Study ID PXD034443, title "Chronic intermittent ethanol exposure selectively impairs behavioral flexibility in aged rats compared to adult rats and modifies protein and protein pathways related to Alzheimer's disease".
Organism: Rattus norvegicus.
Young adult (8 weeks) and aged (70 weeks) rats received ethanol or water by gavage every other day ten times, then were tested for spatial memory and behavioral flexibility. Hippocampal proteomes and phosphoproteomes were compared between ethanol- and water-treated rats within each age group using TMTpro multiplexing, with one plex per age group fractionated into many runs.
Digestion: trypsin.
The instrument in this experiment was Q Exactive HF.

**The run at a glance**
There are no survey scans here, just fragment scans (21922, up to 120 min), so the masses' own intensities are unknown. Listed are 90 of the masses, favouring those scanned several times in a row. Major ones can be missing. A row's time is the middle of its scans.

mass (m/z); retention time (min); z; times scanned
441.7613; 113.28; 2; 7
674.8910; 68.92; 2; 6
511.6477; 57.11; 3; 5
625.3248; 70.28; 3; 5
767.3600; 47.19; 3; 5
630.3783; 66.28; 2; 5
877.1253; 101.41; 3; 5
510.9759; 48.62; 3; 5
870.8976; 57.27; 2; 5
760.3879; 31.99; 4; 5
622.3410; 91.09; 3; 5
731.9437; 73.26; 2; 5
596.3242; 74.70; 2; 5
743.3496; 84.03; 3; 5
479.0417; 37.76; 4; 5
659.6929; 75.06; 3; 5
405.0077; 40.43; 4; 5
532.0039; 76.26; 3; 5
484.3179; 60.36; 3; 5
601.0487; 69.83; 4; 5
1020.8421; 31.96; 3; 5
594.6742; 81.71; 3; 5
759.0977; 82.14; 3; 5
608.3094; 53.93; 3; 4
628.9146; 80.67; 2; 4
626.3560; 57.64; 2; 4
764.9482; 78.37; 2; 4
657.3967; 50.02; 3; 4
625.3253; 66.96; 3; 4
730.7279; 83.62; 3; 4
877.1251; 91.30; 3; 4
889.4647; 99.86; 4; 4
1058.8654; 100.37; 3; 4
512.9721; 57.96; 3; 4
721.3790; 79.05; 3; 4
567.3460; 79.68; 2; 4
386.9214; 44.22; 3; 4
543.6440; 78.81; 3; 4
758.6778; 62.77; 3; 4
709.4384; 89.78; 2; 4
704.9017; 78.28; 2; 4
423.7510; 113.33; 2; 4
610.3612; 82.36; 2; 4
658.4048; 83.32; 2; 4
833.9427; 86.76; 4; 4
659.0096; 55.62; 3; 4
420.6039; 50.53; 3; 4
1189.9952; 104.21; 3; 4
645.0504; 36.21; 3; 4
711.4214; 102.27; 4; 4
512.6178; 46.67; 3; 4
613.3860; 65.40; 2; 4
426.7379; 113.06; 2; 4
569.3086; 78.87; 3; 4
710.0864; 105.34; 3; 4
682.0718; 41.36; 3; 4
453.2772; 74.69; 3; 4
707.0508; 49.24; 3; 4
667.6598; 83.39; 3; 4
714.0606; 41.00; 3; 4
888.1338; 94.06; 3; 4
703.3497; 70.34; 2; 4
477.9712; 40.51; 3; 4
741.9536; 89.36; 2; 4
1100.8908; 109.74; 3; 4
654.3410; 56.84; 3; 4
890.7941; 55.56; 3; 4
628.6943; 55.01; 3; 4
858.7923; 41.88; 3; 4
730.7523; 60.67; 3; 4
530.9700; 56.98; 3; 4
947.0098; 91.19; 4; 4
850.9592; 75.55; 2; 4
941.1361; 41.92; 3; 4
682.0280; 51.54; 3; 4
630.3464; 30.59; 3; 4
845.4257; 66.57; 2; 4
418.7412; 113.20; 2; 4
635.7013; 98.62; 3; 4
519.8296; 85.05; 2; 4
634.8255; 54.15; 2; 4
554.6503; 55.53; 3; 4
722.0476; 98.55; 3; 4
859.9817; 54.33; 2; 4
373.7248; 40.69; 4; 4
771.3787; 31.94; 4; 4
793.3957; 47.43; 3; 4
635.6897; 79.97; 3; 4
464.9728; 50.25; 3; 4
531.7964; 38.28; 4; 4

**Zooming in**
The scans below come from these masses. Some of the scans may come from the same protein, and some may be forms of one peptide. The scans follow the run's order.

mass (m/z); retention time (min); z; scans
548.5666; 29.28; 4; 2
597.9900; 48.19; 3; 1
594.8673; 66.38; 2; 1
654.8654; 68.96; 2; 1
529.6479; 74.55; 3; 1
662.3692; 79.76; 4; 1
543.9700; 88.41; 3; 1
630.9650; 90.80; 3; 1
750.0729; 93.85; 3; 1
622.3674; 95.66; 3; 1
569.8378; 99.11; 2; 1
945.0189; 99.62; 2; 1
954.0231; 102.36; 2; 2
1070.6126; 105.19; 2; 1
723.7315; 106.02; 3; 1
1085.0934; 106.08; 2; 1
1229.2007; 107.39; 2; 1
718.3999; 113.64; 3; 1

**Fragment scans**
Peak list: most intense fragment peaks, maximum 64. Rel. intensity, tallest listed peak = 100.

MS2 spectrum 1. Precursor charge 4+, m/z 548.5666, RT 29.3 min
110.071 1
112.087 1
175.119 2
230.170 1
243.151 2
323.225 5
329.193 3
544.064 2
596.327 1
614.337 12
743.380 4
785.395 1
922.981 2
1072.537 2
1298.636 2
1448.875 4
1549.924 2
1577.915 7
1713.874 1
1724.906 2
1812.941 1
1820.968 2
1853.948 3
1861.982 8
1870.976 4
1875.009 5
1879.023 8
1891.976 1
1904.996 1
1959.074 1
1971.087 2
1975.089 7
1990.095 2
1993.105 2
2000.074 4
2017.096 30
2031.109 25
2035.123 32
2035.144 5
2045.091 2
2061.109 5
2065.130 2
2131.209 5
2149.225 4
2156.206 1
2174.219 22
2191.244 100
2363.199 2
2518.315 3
Candidate peptides:
#1 [TMTpro]-K[TMTpro]RPESLEEERPGR 0.99
Protein: RNA binding motif protein 12B (Rbm12b, D3ZM54)
Peak identities:
* 2191.244 = precursor
* 614.337 = y5
* 1577.915 = b8
* 1448.875 = b7
* 743.380 = y6
* 329.193 = y3
* 175.119 = y1
* 1298.636 = y11
* 1549.924 = a8
* 243.151 = y4^2+
* 1072.537 = y9
* 544.064 = precursor-18^4+
* 596.327 = y5-18
* 112.087 = imm R-17

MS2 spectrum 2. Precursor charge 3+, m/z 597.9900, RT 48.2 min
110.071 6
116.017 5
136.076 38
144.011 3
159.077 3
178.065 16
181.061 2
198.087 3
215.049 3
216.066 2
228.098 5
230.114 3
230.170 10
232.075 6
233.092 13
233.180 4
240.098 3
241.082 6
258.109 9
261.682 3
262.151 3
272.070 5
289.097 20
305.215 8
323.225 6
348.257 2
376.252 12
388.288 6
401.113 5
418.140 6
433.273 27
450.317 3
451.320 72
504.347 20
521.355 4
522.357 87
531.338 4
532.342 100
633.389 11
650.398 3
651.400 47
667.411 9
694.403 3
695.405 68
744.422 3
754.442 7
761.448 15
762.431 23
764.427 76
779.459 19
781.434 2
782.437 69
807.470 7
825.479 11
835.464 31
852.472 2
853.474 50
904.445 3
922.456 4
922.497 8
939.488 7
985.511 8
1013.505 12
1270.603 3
Candidate peptides:
#1 [TMTpro]-AGVYSAC[Carbamidomethyl]QEAK[TMTpro] 0.99
Protein: E3 ubiquitin-protein ligase (Ubr1, D5MTG9)
Peak identities:
* 532.342 = b3
* 522.357 = y2
* 764.427 = b5-18
* 451.320 = y1
* 782.437 = b5
* 695.405 = b4
* 853.474 = b6
* 651.400 = y3
* 136.076 = imm Y
* 835.464 = b6-18
* 433.273 = b2
* 762.431 = y4-17
* 289.097 = C[Carbamidomethyl]Q internal
* 504.347 = a3
* 779.459 = y4
* 761.448 = y4-18
* 1013.505 = b7
* 376.252 = b1
* 825.479 = a6
* 633.389 = y3-18
* 667.411 = a4
* 258.109 = QE internal
* 305.215 = tag ion
* 985.511 = a7
* 939.488 = y5
* 754.442 = a5
* 418.140 = C[Carbamidomethyl]QE internal
* 232.075 = AC[Carbamidomethyl] internal
* 922.456 = y5-17
* 261.682 = y2^2+
* 159.077 = SA internal
* 230.114 = QE-28 internal
* 1270.603 = b9
* 240.098 = QE-18 internal
* 348.257 = a1

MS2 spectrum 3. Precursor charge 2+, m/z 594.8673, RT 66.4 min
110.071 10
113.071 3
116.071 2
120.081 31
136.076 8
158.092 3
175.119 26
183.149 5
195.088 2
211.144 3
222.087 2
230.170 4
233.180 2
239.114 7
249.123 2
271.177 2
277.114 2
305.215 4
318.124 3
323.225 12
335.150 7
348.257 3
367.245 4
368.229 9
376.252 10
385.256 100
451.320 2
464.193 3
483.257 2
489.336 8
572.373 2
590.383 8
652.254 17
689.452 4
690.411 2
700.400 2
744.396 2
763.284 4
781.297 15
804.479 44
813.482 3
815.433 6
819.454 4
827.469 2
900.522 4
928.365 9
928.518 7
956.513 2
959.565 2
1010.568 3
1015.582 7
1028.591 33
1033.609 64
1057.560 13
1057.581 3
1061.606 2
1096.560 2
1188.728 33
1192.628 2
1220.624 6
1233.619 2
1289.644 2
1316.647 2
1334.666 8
Candidate peptides:
#1 [TMTpro]-AITVDPIR 0.99
Protein: Nidogen-2 (Nid2, B5DFC9)
Peak identities:
* 385.256 = y3
* 804.479 = b5
* 1188.728 = precursor
* 175.119 = y1
* 376.252 = b1
* 368.229 = y3-17
* 489.336 = b2
* 590.383 = b3
* 367.245 = y3-18
* 689.452 = b4
* 305.215 = tag ion
* 158.092 = y1-17
* 348.257 = a1
* 813.482 = y7
* 271.177 = y2-17
* 700.400 = y6
* 483.257 = y4-17
* 572.373 = b3-18

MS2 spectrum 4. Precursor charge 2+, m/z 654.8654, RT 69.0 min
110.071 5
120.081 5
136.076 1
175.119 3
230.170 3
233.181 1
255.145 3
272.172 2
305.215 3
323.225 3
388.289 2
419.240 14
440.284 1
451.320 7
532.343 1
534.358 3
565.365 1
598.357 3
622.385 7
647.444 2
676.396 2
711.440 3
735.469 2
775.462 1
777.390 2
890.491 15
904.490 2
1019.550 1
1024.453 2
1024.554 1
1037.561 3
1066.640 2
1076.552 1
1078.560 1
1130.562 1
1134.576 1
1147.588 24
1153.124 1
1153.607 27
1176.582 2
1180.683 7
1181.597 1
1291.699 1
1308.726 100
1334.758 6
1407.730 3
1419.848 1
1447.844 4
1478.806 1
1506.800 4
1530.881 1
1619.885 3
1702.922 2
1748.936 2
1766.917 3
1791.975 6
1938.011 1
Candidate peptides:
#1 [TMTpro]-NLGSVDFPR 0.99
Protein: N-acyl-aromatic-L-amino acid amidohydrolase (carboxylate-forming) (Acy3, Q5M876)
Peak identities:
* 1308.726 = precursor
* 890.491 = b6
* 419.240 = y3
* 120.081 = imm F
* 175.119 = y1
* 305.215 = tag ion
* 255.145 = y2-17
* 1037.561 = b7
* 272.172 = y2
* 676.396 = b4
* 777.390 = y7
* 532.343 = b2
* 775.462 = b5
* 1019.550 = b7-18

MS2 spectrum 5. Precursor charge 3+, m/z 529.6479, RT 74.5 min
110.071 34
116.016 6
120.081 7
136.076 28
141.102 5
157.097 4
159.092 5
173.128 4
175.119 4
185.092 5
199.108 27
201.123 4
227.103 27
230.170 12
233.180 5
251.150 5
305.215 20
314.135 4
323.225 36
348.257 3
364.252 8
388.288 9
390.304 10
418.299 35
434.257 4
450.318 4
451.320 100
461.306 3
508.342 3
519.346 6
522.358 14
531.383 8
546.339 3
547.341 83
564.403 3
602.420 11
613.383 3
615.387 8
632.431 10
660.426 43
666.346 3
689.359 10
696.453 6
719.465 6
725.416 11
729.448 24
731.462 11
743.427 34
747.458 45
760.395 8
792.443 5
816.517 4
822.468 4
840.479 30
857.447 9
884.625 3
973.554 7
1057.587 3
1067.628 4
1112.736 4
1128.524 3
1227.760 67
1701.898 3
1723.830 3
Candidate peptides:
#1 [TMTpro]-IEISPEYK[TMTpro] 0.99
Protein: Vascular cell adhesion protein 1 (Vcam1, P29534)
Peak identities:
* 451.320 = y1
* 547.341 = b2
* 747.458 = b4
* 660.426 = b3
* 418.299 = b1
* 743.427 = y3
* 840.479 = y4
* 136.076 = imm Y
* 199.108 = PE-28 internal
* 227.103 = PE internal
* 729.448 = b4-18
* 305.215 = tag ion
* 725.416 = y3-18
* 390.304 = a1
* 632.431 = a3
* 973.554 = b6
* 519.346 = a2
* 719.465 = a4
* 185.092 = SP internal
* 201.123 = IS internal
* 157.097 = SP-28 internal
* 314.135 = SPE internal
* 173.128 = IS-28 internal
* 822.468 = y4-18

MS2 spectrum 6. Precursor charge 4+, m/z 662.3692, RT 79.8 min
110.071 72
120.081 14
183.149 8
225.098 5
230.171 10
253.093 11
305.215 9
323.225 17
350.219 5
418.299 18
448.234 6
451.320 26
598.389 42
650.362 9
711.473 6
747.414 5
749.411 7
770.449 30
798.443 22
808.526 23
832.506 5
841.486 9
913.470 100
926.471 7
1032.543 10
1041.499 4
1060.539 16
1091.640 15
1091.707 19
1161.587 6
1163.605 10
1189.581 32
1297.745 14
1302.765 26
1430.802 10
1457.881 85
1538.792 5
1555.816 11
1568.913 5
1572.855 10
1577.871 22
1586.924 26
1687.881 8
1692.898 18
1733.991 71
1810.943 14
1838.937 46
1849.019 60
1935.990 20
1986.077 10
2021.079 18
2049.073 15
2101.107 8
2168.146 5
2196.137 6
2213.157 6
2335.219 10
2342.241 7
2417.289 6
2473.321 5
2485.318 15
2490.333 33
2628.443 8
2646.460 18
Candidate peptides:
#1 [TMTpro]-LQDHDFEPLRPGEPIFK[TMTpro] 0.99
Protein: N-acyl-aromatic-L-amino acid amidohydrolase (carboxylate-forming) (Acy3, Q5M876)
Peak identities:
* 913.470 = b5
* 1457.881 = y10
* 110.071 = imm H
* 1733.991 = y12
* 1849.019 = y13
* 1838.937 = b13
* 598.389 = y2
* 1189.581 = b7
* 770.449 = a4
* 451.320 = y1
* 1586.924 = y11
* 808.526 = y4
* 798.443 = b4
* 1935.990 = b14
* 2646.460 = precursor
* 418.299 = b1
* 2021.079 = a15
* 1060.539 = b6
* 1091.640 = y7
* 2049.073 = b15
* 1810.943 = a13
* 120.081 = imm F
* 253.093 = DH internal
* 1555.816 = b10
* 1032.543 = a6
* 1986.077 = y14
* 650.362 = PLRPGE internal
* 305.215 = tag ion
* 2101.107 = y15
* 448.234 = b5-18^2+
* 1161.587 = a7
* 711.473 = y3
* 2196.137 = b16
* 225.098 = DH-28 internal
* 1538.792 = b10-17
* 1568.913 = y11-18
* 2168.146 = a16

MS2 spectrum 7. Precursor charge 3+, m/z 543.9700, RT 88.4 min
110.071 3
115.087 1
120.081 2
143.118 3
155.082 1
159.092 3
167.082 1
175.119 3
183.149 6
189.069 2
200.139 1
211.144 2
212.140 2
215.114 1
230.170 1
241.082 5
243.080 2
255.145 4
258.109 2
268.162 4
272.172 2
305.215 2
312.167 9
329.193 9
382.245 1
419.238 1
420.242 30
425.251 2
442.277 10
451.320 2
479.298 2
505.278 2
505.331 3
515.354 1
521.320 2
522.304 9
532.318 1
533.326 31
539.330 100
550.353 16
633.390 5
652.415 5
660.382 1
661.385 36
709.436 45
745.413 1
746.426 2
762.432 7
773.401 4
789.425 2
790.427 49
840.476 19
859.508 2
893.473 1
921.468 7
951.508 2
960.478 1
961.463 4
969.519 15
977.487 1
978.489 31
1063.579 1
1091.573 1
Candidate peptides:
#1 [TMTpro]-DLQEMGIPLGPR 0.99
Protein: DDHD domain containing 2 (Ddhd2, D3ZJ91)
Peak identities:
* 539.330 = y5
* 790.427 = b4
* 709.436 = y7
* 661.385 = b3
* 978.489 = b6
* 533.326 = b2
* 420.242 = b1
* 840.476 = y8
* 969.519 = y9
* 442.277 = y4
* 312.167 = y3-17
* 329.193 = y3
* 522.304 = y5-17
* 921.468 = b5
* 762.432 = a4
* 183.149 = IP-28 internal
* 652.415 = y6
* 633.390 = a3
* 773.401 = b4-17
* 255.145 = y2-17
* 961.463 = b6-17
* 505.331 = a2
* 175.119 = y1
* 951.508 = y9-18
* 211.144 = IP internal
* 425.251 = y4-17
* 305.215 = tag ion
* 272.172 = y2
* 189.069 = MG internal
* 258.109 = QE internal
* 1091.573 = b7
* 893.473 = a5
* 155.082 = GP internal
* 1063.579 = a7
* 960.478 = b6-18

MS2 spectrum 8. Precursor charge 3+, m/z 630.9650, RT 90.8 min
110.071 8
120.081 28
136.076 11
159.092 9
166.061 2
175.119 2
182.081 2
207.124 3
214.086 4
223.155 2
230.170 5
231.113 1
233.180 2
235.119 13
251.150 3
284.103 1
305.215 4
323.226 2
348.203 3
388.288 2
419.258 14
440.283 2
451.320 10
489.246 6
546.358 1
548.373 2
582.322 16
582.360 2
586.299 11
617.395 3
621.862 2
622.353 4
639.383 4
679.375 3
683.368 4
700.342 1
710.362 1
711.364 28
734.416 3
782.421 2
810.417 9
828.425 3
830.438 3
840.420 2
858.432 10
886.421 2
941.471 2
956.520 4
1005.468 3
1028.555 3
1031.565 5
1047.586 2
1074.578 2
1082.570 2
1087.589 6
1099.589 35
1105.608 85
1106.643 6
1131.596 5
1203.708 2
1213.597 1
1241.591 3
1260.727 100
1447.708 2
Candidate peptides:
#1 [TMTpro]-NYEFM[Oxidation]WNPHLGY 0.99
Protein: Creatine kinase B-type (Ckb, P07335)
Peak identities:
* 711.364 = b3
* 120.081 = imm F
* 582.322 = b2
* 419.258 = b1
* 136.076 = imm Y
* 586.299 = y5
* 858.432 = b4
* 159.092 = imm W
* 110.071 = imm H
* 489.246 = y4
* 305.215 = tag ion
* 683.368 = a3
* 1241.591 = b7-64
* 830.438 = a4
* 1005.468 = b5
* 348.203 = PHL internal
* 886.421 = y7
* 840.420 = b4-18
* 182.081 = y1
* 941.471 = b5-64
* 700.342 = y6

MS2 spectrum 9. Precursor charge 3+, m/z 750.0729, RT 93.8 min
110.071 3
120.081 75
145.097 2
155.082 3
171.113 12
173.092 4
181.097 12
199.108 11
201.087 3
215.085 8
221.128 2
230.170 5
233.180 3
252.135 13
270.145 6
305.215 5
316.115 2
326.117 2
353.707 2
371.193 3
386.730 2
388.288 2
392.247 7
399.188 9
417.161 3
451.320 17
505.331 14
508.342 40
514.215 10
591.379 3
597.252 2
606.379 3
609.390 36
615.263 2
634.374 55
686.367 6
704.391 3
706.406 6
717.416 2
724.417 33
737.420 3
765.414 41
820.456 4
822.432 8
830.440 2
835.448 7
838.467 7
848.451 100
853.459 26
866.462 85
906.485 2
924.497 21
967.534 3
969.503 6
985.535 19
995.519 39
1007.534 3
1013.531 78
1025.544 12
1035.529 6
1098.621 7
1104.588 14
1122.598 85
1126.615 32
Candidate peptides:
#1 [TMTpro]-SLEMTFIPTAEDTGK[TMTpro] 0.99
Protein: Vascular cell adhesion protein 1 (Vcam1, P29534)
Peak identities:
* 848.451 = b5-18
* 866.462 = b5
* 1122.598 = y8
* 1013.531 = b6
* 120.081 = imm F
* 634.374 = b3
* 765.414 = b4
* 508.342 = y2
* 995.519 = b6-18
* 609.390 = y3
* 724.417 = y4
* 1126.615 = b7
* 853.459 = y5
* 924.497 = y6
* 985.535 = a6
* 451.320 = y1
* 1104.588 = y8-18
* 505.331 = b2
* 252.135 = PTA-18 internal
* 181.097 = PT-18 internal
* 1025.544 = y7
* 171.113 = PT-28 internal
* 199.108 = PT internal
* 514.215 = PTAED internal
* 399.188 = PTAE internal
* 838.467 = a5
* 835.448 = y5-18
* 1098.621 = a7
* 392.247 = b1
* 270.145 = PTA internal
* 706.406 = y4-18
* 305.215 = tag ion
* 173.092 = TA internal
* 737.420 = a4
* 417.161 = TAED internal
* 606.379 = a3
* 201.087 = AE internal
* 1007.534 = y7-18
* 591.379 = y3-18
* 155.082 = TA-18 internal
* 906.485 = y6-18
* 615.263 = PTAEDT internal
* 145.097 = TA-28 internal
* 316.115 = AED internal
* 353.707 = y4-18^2+

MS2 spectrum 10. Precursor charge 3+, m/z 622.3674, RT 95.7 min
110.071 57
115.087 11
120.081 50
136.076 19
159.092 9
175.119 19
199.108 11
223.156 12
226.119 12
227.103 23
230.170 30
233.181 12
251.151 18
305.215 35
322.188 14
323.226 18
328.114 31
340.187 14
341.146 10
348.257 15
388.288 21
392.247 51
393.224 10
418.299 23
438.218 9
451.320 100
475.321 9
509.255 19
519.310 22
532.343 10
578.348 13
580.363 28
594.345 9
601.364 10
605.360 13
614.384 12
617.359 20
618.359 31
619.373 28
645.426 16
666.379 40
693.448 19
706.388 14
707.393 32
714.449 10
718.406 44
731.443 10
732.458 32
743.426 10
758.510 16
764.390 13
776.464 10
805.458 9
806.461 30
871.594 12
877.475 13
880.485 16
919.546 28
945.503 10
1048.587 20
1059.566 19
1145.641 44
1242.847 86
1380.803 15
Candidate peptides:
#1 [TMTpro]-GGLSLPDDILEK[TMTpro] 0.98
Protein: A-kinase anchor protein 6 (Akap6, Q9WVC7)
Peak identities:
* 451.320 = y1
* 305.215 = tag ion
* 732.458 = b5
* 580.363 = y2
* 619.373 = b4
* 693.448 = y3
* 1059.566 = b8
* 743.426 = y11-18^2+
* 714.449 = b5-18
* 601.364 = b4-18
* 532.343 = b3
Another precursor seems to contribute: [TMTpro]-SPQTPELVEALAFR [z=3] - y1 175.119, y2 322.188, y3 393.224, b3 617.359, y6 706.388, b4 718.406, y7 805.458

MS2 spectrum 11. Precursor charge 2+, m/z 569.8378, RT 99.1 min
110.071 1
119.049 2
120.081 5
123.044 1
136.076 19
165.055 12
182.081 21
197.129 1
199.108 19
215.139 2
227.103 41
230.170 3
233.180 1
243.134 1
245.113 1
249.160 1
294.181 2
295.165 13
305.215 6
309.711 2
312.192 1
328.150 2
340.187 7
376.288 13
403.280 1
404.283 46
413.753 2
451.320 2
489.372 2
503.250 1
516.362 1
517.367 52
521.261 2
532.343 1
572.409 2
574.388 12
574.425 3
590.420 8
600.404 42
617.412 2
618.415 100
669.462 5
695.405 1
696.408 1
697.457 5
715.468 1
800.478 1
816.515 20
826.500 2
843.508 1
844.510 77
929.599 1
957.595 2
Candidate peptides:
#1 [TMTpro]-VLTPELY 0.99
Protein: Creatine kinase B-type (Ckb, P07335)
Peak identities:
* 618.415 = b3
* 844.510 = b5
* 517.367 = b2
* 404.283 = b1
* 600.404 = b3-18
* 227.103 = PE internal
* 182.081 = y1
* 816.515 = a5
* 136.076 = imm Y
* 199.108 = TP internal
* 376.288 = a1
* 295.165 = y2
* 590.420 = a3
* 340.187 = PEL internal
* 305.215 = tag ion
* 697.457 = b4-18
* 521.261 = y4
* 489.372 = a2
* 826.500 = b5-18
* 328.150 = TPE internal
* 294.181 = LTP-18 internal
* 957.595 = b6
* 215.139 = LT internal
* 929.599 = a6
* 715.468 = b4
* 197.129 = LT-18 internal
* 503.250 = y4-18
* 243.134 = EL internal
* 312.192 = LTP internal

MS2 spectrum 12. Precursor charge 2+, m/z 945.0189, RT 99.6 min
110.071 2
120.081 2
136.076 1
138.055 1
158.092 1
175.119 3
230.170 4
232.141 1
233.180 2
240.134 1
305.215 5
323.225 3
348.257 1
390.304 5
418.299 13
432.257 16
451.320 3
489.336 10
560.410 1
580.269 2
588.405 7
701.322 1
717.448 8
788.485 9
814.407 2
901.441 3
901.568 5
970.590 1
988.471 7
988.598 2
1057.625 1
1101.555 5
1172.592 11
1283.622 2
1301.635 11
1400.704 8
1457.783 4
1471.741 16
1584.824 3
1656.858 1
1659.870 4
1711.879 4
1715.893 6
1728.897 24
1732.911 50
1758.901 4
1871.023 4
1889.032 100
Candidate peptides:
#1 [TMTpro]-LAVEALSSLDGD[Dehydrated]LSGR 0.45
#2 [TMTpro]-LAVEALSSLD[Dehydrated]GDLSGR 0.45
The site of the modification is ambiguous.
Protein: Creatine kinase B-type (Ckb, P07335)
Peak identities, assuming the first:
* 1889.032 = precursor
* 432.257 = y4
* 1471.741 = y15
* 418.299 = b1
* 1172.592 = y12
* 1301.635 = y13
* 489.336 = b2
* 788.485 = b5
* 1400.704 = y14
* 717.448 = b4
* 988.471 = y10
* 588.405 = b3
* 305.215 = tag ion
* 901.568 = b6
* 1101.555 = y11
* 390.304 = a1
* 1457.783 = b12
* 901.441 = y9
* 175.119 = y1
* 988.598 = b7
* 814.407 = y8
* 1283.622 = y13-18
* 1057.625 = b8-18
* 158.092 = y1-17
* 560.410 = a3
* 232.141 = y2
* 701.322 = y7
* 970.590 = b7-18

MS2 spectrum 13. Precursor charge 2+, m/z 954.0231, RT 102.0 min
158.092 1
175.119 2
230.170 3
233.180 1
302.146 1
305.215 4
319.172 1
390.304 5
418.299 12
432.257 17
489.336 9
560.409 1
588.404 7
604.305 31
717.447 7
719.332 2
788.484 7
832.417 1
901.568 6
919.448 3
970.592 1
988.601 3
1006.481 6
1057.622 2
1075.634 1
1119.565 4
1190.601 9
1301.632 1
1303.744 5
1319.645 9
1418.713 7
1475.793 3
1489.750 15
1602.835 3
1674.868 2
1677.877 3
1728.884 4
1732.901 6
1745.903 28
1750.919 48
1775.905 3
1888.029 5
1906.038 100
Candidate peptides:
#1 [TMTpro]-LAVEALSSLDGDLSGR 0.99
Protein: Creatine kinase B-type (Ckb, P07335)
Peak identities:
* 604.305 = y6
* 432.257 = y4
* 1489.750 = y15
* 418.299 = b1
* 1319.645 = y13
* 489.336 = b2
* 1190.601 = y12
* 788.484 = b5
* 717.447 = b4
* 1418.713 = y14
* 588.404 = b3
* 1006.481 = y10
* 901.568 = b6
* 1303.744 = b10
* 390.304 = a1
* 305.215 = tag ion
* 1119.565 = y11
* 1475.793 = b12
* 919.448 = y9
* 988.601 = b7
* 175.119 = y1
* 719.332 = y7
* 1057.622 = b8-18
* 1301.632 = y13-18
* 832.417 = y8
* 560.409 = a3
* 302.146 = y3-17
* 319.172 = y3
* 158.092 = y1-17
* 970.592 = b7-18
* 1075.634 = b8

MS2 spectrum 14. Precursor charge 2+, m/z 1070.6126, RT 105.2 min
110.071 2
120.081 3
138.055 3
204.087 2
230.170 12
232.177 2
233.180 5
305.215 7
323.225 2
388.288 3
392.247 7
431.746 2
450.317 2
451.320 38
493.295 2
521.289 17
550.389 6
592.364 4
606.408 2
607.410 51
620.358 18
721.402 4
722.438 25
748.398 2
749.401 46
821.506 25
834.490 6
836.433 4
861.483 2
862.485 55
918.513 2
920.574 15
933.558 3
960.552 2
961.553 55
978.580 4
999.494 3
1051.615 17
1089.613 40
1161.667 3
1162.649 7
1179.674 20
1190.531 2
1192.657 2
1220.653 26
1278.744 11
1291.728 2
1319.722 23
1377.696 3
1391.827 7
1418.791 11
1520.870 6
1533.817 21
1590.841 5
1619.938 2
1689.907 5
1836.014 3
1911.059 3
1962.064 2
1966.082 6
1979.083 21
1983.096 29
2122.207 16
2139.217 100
Candidate peptides:
#1 [TMTpro]-SEVELVQMVVDGVK[TMTpro] 0.99
Protein: Creatine kinase B-type (Ckb, P07335)
Peak identities:
* 961.553 = b6
* 862.485 = b5
* 607.410 = y3
* 749.401 = b4
* 1089.613 = b7
* 451.320 = y1
* 1220.653 = b8
* 722.438 = y4
* 821.506 = y5
* 1319.722 = b9
* 1533.817 = b11
* 1179.674 = y8
* 620.358 = b3
* 521.289 = b2
* 1051.615 = y7
* 920.574 = y6
* 1278.744 = y9
* 1418.791 = b10
* 392.247 = b1
* 305.215 = tag ion
* 1391.827 = y10
* 1162.649 = y8-17
* 834.490 = a5
* 1520.870 = y11
* 550.389 = y2
* 1689.907 = b13
* 1590.841 = b12
* 721.402 = a4
* 592.364 = a3
* 933.558 = a6
* 1161.667 = y8-18
* 493.295 = a2
* 1192.657 = a8
* 1291.728 = a9
* 1619.938 = y12

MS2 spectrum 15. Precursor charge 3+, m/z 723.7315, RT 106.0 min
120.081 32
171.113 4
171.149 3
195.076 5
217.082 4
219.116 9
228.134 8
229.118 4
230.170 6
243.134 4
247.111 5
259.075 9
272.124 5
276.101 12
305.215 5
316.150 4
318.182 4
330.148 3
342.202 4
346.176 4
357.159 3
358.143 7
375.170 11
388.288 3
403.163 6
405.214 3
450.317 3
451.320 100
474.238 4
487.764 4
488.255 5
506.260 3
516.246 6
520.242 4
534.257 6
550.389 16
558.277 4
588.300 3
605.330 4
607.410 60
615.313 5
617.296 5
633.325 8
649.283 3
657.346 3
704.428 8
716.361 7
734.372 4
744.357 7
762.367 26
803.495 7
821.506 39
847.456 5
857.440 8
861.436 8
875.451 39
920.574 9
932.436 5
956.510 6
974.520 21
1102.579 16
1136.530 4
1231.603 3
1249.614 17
Compared with scan 14, this peptide measures about 28.96 Da heavier. The peaks in common include that scan's y1, y2, y3, y5 and y6. Shifted by that mass: that scan's b8 to 1249.614 (b11 here).
Candidate peptides:
#1 LGFSEVELVQM[Oxidation]VVDGVK[TMTpro] 0.99
Protein: Creatine kinase B-type (Ckb, P07335)
Peak identities:
* 451.320 = y1
* 607.410 = y3
* 875.451 = b8
* 821.506 = y5
* 120.081 = imm F
* 762.367 = b7
* 974.520 = b9
* 1249.614 = b11
* 550.389 = y2
* 1102.579 = b10
* 276.101 = QM[Oxidation] internal
* 375.170 = VQM[Oxidation] internal
* 219.116 = M[Oxidation]V-28 internal
* 920.574 = y6
* 857.440 = b8-18
* 704.428 = y4-18
* 633.325 = b6
* 228.134 = VQ internal
* 744.357 = b7-18
* 803.495 = y5-18
* 516.246 = b5-18
* 534.257 = b5
* 956.510 = b9-18
* 847.456 = a8
* 488.255 = LVQM[Oxidation] internal
* 247.111 = M[Oxidation]V internal
* 272.124 = VDG internal
* 305.215 = tag ion
* 615.313 = b6-18
* 171.113 = b2
* 316.150 = SEV internal
* 342.202 = VEL internal
* 217.082 = SE internal
* 605.330 = a6
* 318.182 = b3
* 229.118 = EV internal
* 474.238 = VQM[Oxidation]V internal
* 243.134 = EL internal
* 734.372 = a7
* 405.214 = b4
* 1231.603 = b11-18
* 506.260 = a5

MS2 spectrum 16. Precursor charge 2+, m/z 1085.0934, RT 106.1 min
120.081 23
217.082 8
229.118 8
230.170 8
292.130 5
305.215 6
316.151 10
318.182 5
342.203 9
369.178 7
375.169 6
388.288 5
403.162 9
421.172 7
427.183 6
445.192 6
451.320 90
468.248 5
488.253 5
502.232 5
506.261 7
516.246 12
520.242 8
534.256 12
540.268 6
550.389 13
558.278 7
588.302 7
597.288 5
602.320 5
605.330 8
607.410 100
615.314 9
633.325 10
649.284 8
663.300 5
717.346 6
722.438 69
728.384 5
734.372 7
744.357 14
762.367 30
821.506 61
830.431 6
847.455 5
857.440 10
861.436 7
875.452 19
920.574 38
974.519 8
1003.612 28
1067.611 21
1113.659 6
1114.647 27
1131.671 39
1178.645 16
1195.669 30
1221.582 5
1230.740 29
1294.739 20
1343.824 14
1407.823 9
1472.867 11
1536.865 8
Same neutral mass as scan 15, at another charge and at about the same time. Recurring here: that scan's b7, b8, b9, y1, y2, y3, y5 and y6.
Candidate peptides:
#1 LGFSEVELVQM[Oxidation]VVDGVK[TMTpro] 0.99
Protein: Creatine kinase B-type (Ckb, P07335)
Peak identities:
* 607.410 = y3
* 451.320 = y1
* 722.438 = y4
* 821.506 = y5
* 1131.671 = y8-64
* 920.574 = y6
* 1195.669 = y8
* 762.367 = b7
* 1230.740 = y9-64
* 1003.612 = y7-64
* 120.081 = imm F
* 1067.611 = y7
* 1294.739 = y9
* 875.452 = b8
* 1178.645 = y8-17
* 744.357 = b7-18
* 1343.824 = y10-64
* 550.389 = y2
* 534.256 = b5
* 516.246 = b5-18
* 1472.867 = y11-64
* 633.325 = b6
* 316.151 = SEV internal
* 857.440 = b8-18
* 615.314 = b6-18
* 1407.823 = y10
* 342.203 = VEL internal
* 605.330 = a6
* 1536.865 = y11
* 229.118 = EV internal
* 974.519 = b9
* 217.082 = SE internal
* 734.372 = a7
* 421.172 = GFSE internal
* 506.261 = a5
* 305.215 = tag ion
* 375.169 = VQM[Oxidation] internal
* 445.192 = SEVE internal
* 847.455 = a8
* 292.130 = GFS internal
* 318.182 = b3
* 488.253 = LVQM[Oxidation] internal

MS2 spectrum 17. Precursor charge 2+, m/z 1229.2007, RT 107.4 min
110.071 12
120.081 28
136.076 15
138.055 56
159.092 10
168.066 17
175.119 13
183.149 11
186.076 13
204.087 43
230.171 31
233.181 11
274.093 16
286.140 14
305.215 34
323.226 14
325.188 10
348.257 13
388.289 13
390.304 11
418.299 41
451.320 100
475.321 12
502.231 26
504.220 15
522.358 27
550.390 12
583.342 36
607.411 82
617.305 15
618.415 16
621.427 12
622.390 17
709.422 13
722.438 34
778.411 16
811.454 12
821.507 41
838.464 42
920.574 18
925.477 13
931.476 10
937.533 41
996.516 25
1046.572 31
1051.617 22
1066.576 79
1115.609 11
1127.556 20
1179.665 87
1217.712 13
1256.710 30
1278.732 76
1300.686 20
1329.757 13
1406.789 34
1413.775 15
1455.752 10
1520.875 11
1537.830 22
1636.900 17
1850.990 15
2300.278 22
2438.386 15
Compared with scan 15, the neutral mass is about 288.21 Da heavier. The peaks in common include that scan's y1, y2, y3, y5 and y6. Moved by the same mass: scan 15's b11 to 1537.830.
Candidate peptides:
#1 [TMTpro]-LGFSEVELVQMVVDGVK[TMTpro] 0.99
Protein: Creatine kinase B-type (Ckb, P07335)
Peak identities:
* 451.320 = y1
* 1179.665 = b8
* 607.411 = y3
* 1066.576 = b7
* 1278.732 = b9
* 838.464 = b5
* 937.533 = b6
* 821.507 = y5
* 418.299 = b1
* 305.215 = tag ion
* 1406.789 = b10
* 722.438 = y4
* 120.081 = imm F
* 1537.830 = b11
* 1051.617 = y7
* 920.574 = y6
* 1636.900 = b12
* 622.390 = b3
* 1850.990 = b14
* 709.422 = b4
* 475.321 = b2
* 550.390 = y2
* 390.304 = a1
* 1520.875 = y11

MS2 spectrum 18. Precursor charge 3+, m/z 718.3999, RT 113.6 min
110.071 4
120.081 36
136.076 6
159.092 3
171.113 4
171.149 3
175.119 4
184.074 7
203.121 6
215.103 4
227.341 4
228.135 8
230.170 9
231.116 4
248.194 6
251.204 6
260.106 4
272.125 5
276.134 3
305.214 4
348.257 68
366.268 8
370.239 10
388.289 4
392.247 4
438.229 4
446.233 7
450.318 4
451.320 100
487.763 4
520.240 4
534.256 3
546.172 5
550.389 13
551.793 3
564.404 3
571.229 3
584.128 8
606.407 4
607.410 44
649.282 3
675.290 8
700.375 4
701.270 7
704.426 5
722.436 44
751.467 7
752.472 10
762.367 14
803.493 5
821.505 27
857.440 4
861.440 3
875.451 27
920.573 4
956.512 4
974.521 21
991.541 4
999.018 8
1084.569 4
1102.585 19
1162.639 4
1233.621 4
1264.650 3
Relative to scan 17, this peptide measures about 304.21 Da lighter. Shared peaks include scan 17's y1, y2, y3, y4, y5 and y6. Moved by the same mass: scan 17's b2 to 171.113, b5 to 534.256, b7 to 762.367, b8 to 875.451, b9 to 974.521.
Candidate peptides:
#1 LGFSEVELVQMVVDGVK[TMTpro] 0.99
Protein: Creatine kinase B-type (Ckb, P07335)
Peak identities:
* 451.320 = y1
* 607.410 = y3
* 722.436 = y4
* 120.081 = imm F
* 875.451 = b8
* 821.505 = y5
* 974.521 = b9
* 1102.585 = b10
* 762.367 = b7
* 550.389 = y2
* 228.135 = VQ internal
* 203.121 = MV-28 internal
* 704.426 = y4-18
* 803.493 = y5-18
* 272.125 = VDG internal
* 305.214 = tag ion
* 1233.621 = b11
* 231.116 = MV internal
* 215.103 = VD internal
* 1084.569 = b10-18
* 956.512 = b9-18
* 171.113 = b2
* 920.573 = y6
* 857.440 = b8-18
* 260.106 = QM internal
* 1162.639 = y8-17
* 534.256 = b5

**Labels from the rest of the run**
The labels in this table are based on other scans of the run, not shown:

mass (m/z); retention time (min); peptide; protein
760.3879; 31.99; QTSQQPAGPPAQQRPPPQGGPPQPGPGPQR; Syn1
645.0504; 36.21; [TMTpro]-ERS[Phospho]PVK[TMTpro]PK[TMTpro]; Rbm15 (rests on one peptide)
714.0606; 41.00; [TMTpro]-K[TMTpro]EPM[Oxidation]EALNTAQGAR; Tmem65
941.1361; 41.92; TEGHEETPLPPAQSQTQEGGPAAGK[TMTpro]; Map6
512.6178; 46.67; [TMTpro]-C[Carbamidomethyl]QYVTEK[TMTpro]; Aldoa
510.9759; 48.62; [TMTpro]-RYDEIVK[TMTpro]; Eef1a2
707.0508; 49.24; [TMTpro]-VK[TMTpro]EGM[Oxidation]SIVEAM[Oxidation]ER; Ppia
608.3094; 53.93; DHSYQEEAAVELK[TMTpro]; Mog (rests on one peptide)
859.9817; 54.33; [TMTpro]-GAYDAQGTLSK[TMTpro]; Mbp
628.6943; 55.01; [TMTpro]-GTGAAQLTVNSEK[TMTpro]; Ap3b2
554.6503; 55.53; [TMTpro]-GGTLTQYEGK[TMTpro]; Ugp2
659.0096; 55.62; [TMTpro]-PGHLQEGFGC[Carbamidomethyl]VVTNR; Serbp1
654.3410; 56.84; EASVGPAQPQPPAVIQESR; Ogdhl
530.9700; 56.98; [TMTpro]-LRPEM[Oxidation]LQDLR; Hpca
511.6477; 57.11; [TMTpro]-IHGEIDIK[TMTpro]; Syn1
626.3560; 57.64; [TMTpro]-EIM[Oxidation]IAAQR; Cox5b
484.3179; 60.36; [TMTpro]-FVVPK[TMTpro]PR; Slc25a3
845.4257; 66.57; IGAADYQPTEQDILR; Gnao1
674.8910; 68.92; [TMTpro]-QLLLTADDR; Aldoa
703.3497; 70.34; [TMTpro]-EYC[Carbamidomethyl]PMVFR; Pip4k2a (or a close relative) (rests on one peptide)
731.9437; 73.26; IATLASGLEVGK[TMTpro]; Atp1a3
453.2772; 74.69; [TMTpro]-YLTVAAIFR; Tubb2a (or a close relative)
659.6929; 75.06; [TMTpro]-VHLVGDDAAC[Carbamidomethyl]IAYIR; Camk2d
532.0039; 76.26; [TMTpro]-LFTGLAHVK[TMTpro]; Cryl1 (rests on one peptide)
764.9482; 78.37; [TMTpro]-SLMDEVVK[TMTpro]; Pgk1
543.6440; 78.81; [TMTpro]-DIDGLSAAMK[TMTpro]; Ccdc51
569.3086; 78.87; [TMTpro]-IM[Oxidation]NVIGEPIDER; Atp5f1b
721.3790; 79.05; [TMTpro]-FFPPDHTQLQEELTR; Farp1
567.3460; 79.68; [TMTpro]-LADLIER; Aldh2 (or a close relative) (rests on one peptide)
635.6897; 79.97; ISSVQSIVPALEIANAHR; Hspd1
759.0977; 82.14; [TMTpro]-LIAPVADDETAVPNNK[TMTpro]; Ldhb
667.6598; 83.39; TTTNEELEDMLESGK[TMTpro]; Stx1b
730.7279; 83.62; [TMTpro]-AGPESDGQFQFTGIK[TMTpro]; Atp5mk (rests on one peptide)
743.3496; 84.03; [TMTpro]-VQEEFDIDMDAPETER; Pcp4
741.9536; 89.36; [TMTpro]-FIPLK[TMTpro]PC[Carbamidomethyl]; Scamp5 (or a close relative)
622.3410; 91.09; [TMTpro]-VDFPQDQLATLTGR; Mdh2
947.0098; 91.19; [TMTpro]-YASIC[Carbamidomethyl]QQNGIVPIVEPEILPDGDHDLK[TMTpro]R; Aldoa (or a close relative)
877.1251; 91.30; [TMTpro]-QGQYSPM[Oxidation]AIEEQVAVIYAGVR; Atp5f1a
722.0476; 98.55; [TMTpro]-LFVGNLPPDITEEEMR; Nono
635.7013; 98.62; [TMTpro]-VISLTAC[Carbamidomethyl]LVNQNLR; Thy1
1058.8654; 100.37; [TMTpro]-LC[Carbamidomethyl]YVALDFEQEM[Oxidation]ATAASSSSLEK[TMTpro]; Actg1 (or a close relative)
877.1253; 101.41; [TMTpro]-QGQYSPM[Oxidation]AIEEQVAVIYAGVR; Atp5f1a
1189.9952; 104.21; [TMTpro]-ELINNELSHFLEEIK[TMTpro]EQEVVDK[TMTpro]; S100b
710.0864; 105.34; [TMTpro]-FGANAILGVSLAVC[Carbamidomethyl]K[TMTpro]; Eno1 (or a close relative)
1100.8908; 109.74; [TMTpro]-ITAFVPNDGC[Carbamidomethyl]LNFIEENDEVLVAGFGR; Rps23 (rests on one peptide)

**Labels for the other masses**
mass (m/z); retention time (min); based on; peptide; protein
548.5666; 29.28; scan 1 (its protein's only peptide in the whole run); [TMTpro]-K[TMTpro]RPESLEEERPGR; Rbm12b (rests on one peptide)
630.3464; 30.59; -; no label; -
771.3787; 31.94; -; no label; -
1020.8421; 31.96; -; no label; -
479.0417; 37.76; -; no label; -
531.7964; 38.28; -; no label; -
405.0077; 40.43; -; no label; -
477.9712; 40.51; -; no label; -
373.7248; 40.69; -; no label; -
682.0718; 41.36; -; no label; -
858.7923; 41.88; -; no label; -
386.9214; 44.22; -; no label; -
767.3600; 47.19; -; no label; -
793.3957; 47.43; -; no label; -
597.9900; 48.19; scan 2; [TMTpro]-AGVYSAC[Carbamidomethyl]QEAK[TMTpro]; Ubr1
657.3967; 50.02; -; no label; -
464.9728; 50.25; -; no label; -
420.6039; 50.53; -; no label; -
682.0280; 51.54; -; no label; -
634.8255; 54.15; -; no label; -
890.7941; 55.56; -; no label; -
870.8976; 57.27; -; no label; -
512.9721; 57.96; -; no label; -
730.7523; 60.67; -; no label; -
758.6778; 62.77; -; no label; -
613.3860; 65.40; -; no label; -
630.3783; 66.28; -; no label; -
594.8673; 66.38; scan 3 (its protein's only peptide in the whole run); [TMTpro]-AITVDPIR; Nid2 (rests on one peptide)
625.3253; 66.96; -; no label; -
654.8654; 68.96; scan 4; [TMTpro]-NLGSVDFPR; Acy3
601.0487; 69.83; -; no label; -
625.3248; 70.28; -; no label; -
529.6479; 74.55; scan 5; [TMTpro]-IEISPEYK[TMTpro]; Vcam1
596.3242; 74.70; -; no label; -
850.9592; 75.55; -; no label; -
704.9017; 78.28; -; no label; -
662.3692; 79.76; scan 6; [TMTpro]-LQDHDFEPLRPGEPIFK[TMTpro]; Acy3
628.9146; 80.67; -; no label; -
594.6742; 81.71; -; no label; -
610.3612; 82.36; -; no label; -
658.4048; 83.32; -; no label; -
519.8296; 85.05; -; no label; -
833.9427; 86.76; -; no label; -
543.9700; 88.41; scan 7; [TMTpro]-DLQEMGIPLGPR; Ddhd2
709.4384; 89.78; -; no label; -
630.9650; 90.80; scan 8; [TMTpro]-NYEFM[Oxidation]WNPHLGY; Ckb
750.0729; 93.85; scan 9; [TMTpro]-SLEMTFIPTAEDTGK[TMTpro]; Vcam1
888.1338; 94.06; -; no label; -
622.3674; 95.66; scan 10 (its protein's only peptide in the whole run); [TMTpro]-GGLSLPDDILEK[TMTpro]; Akap6 (rests on one peptide)
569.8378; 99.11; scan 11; [TMTpro]-VLTPELY; Ckb
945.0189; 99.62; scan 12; [TMTpro]-LAVEALSSLDGD[Dehydrated]LSGR (site uncertain); Ckb
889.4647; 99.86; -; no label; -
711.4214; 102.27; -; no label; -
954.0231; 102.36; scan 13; [TMTpro]-LAVEALSSLDGDLSGR; Ckb
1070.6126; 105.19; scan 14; [TMTpro]-SEVELVQMVVDGVK[TMTpro]; Ckb
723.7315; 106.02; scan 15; LGFSEVELVQM[Oxidation]VVDGVK[TMTpro]; Ckb
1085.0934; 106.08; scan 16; LGFSEVELVQM[Oxidation]VVDGVK[TMTpro]; Ckb
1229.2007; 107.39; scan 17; [TMTpro]-LGFSEVELVQMVVDGVK[TMTpro]; Ckb
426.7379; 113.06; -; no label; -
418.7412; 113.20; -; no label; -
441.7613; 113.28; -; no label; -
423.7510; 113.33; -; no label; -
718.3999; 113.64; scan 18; LGFSEVELVQMVVDGVK[TMTpro]; Ckb

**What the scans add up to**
- Scans 4 and 6: 2 peptides of N-acyl-aromatic-L-amino acid amidohydrolase (carboxylate-forming) (Acy3, Q5M876). These scans cover residues 225-233 and 247-263 of its 319 residues.
- Scans 5 and 9: 2 peptides of Vascular cell adhesion protein 1 (Vcam1, P29534). These scans cover residues 27-34 and 465-479 of its 739 residues.
- Scans 8, 11, 12, 13, 14, 15, 16, 17 and 18: 5 peptides of Creatine kinase B-type (Ckb, P07335). These scans cover residues 33-39, 157-172, 268-279 and 342-358 of its 381 residues.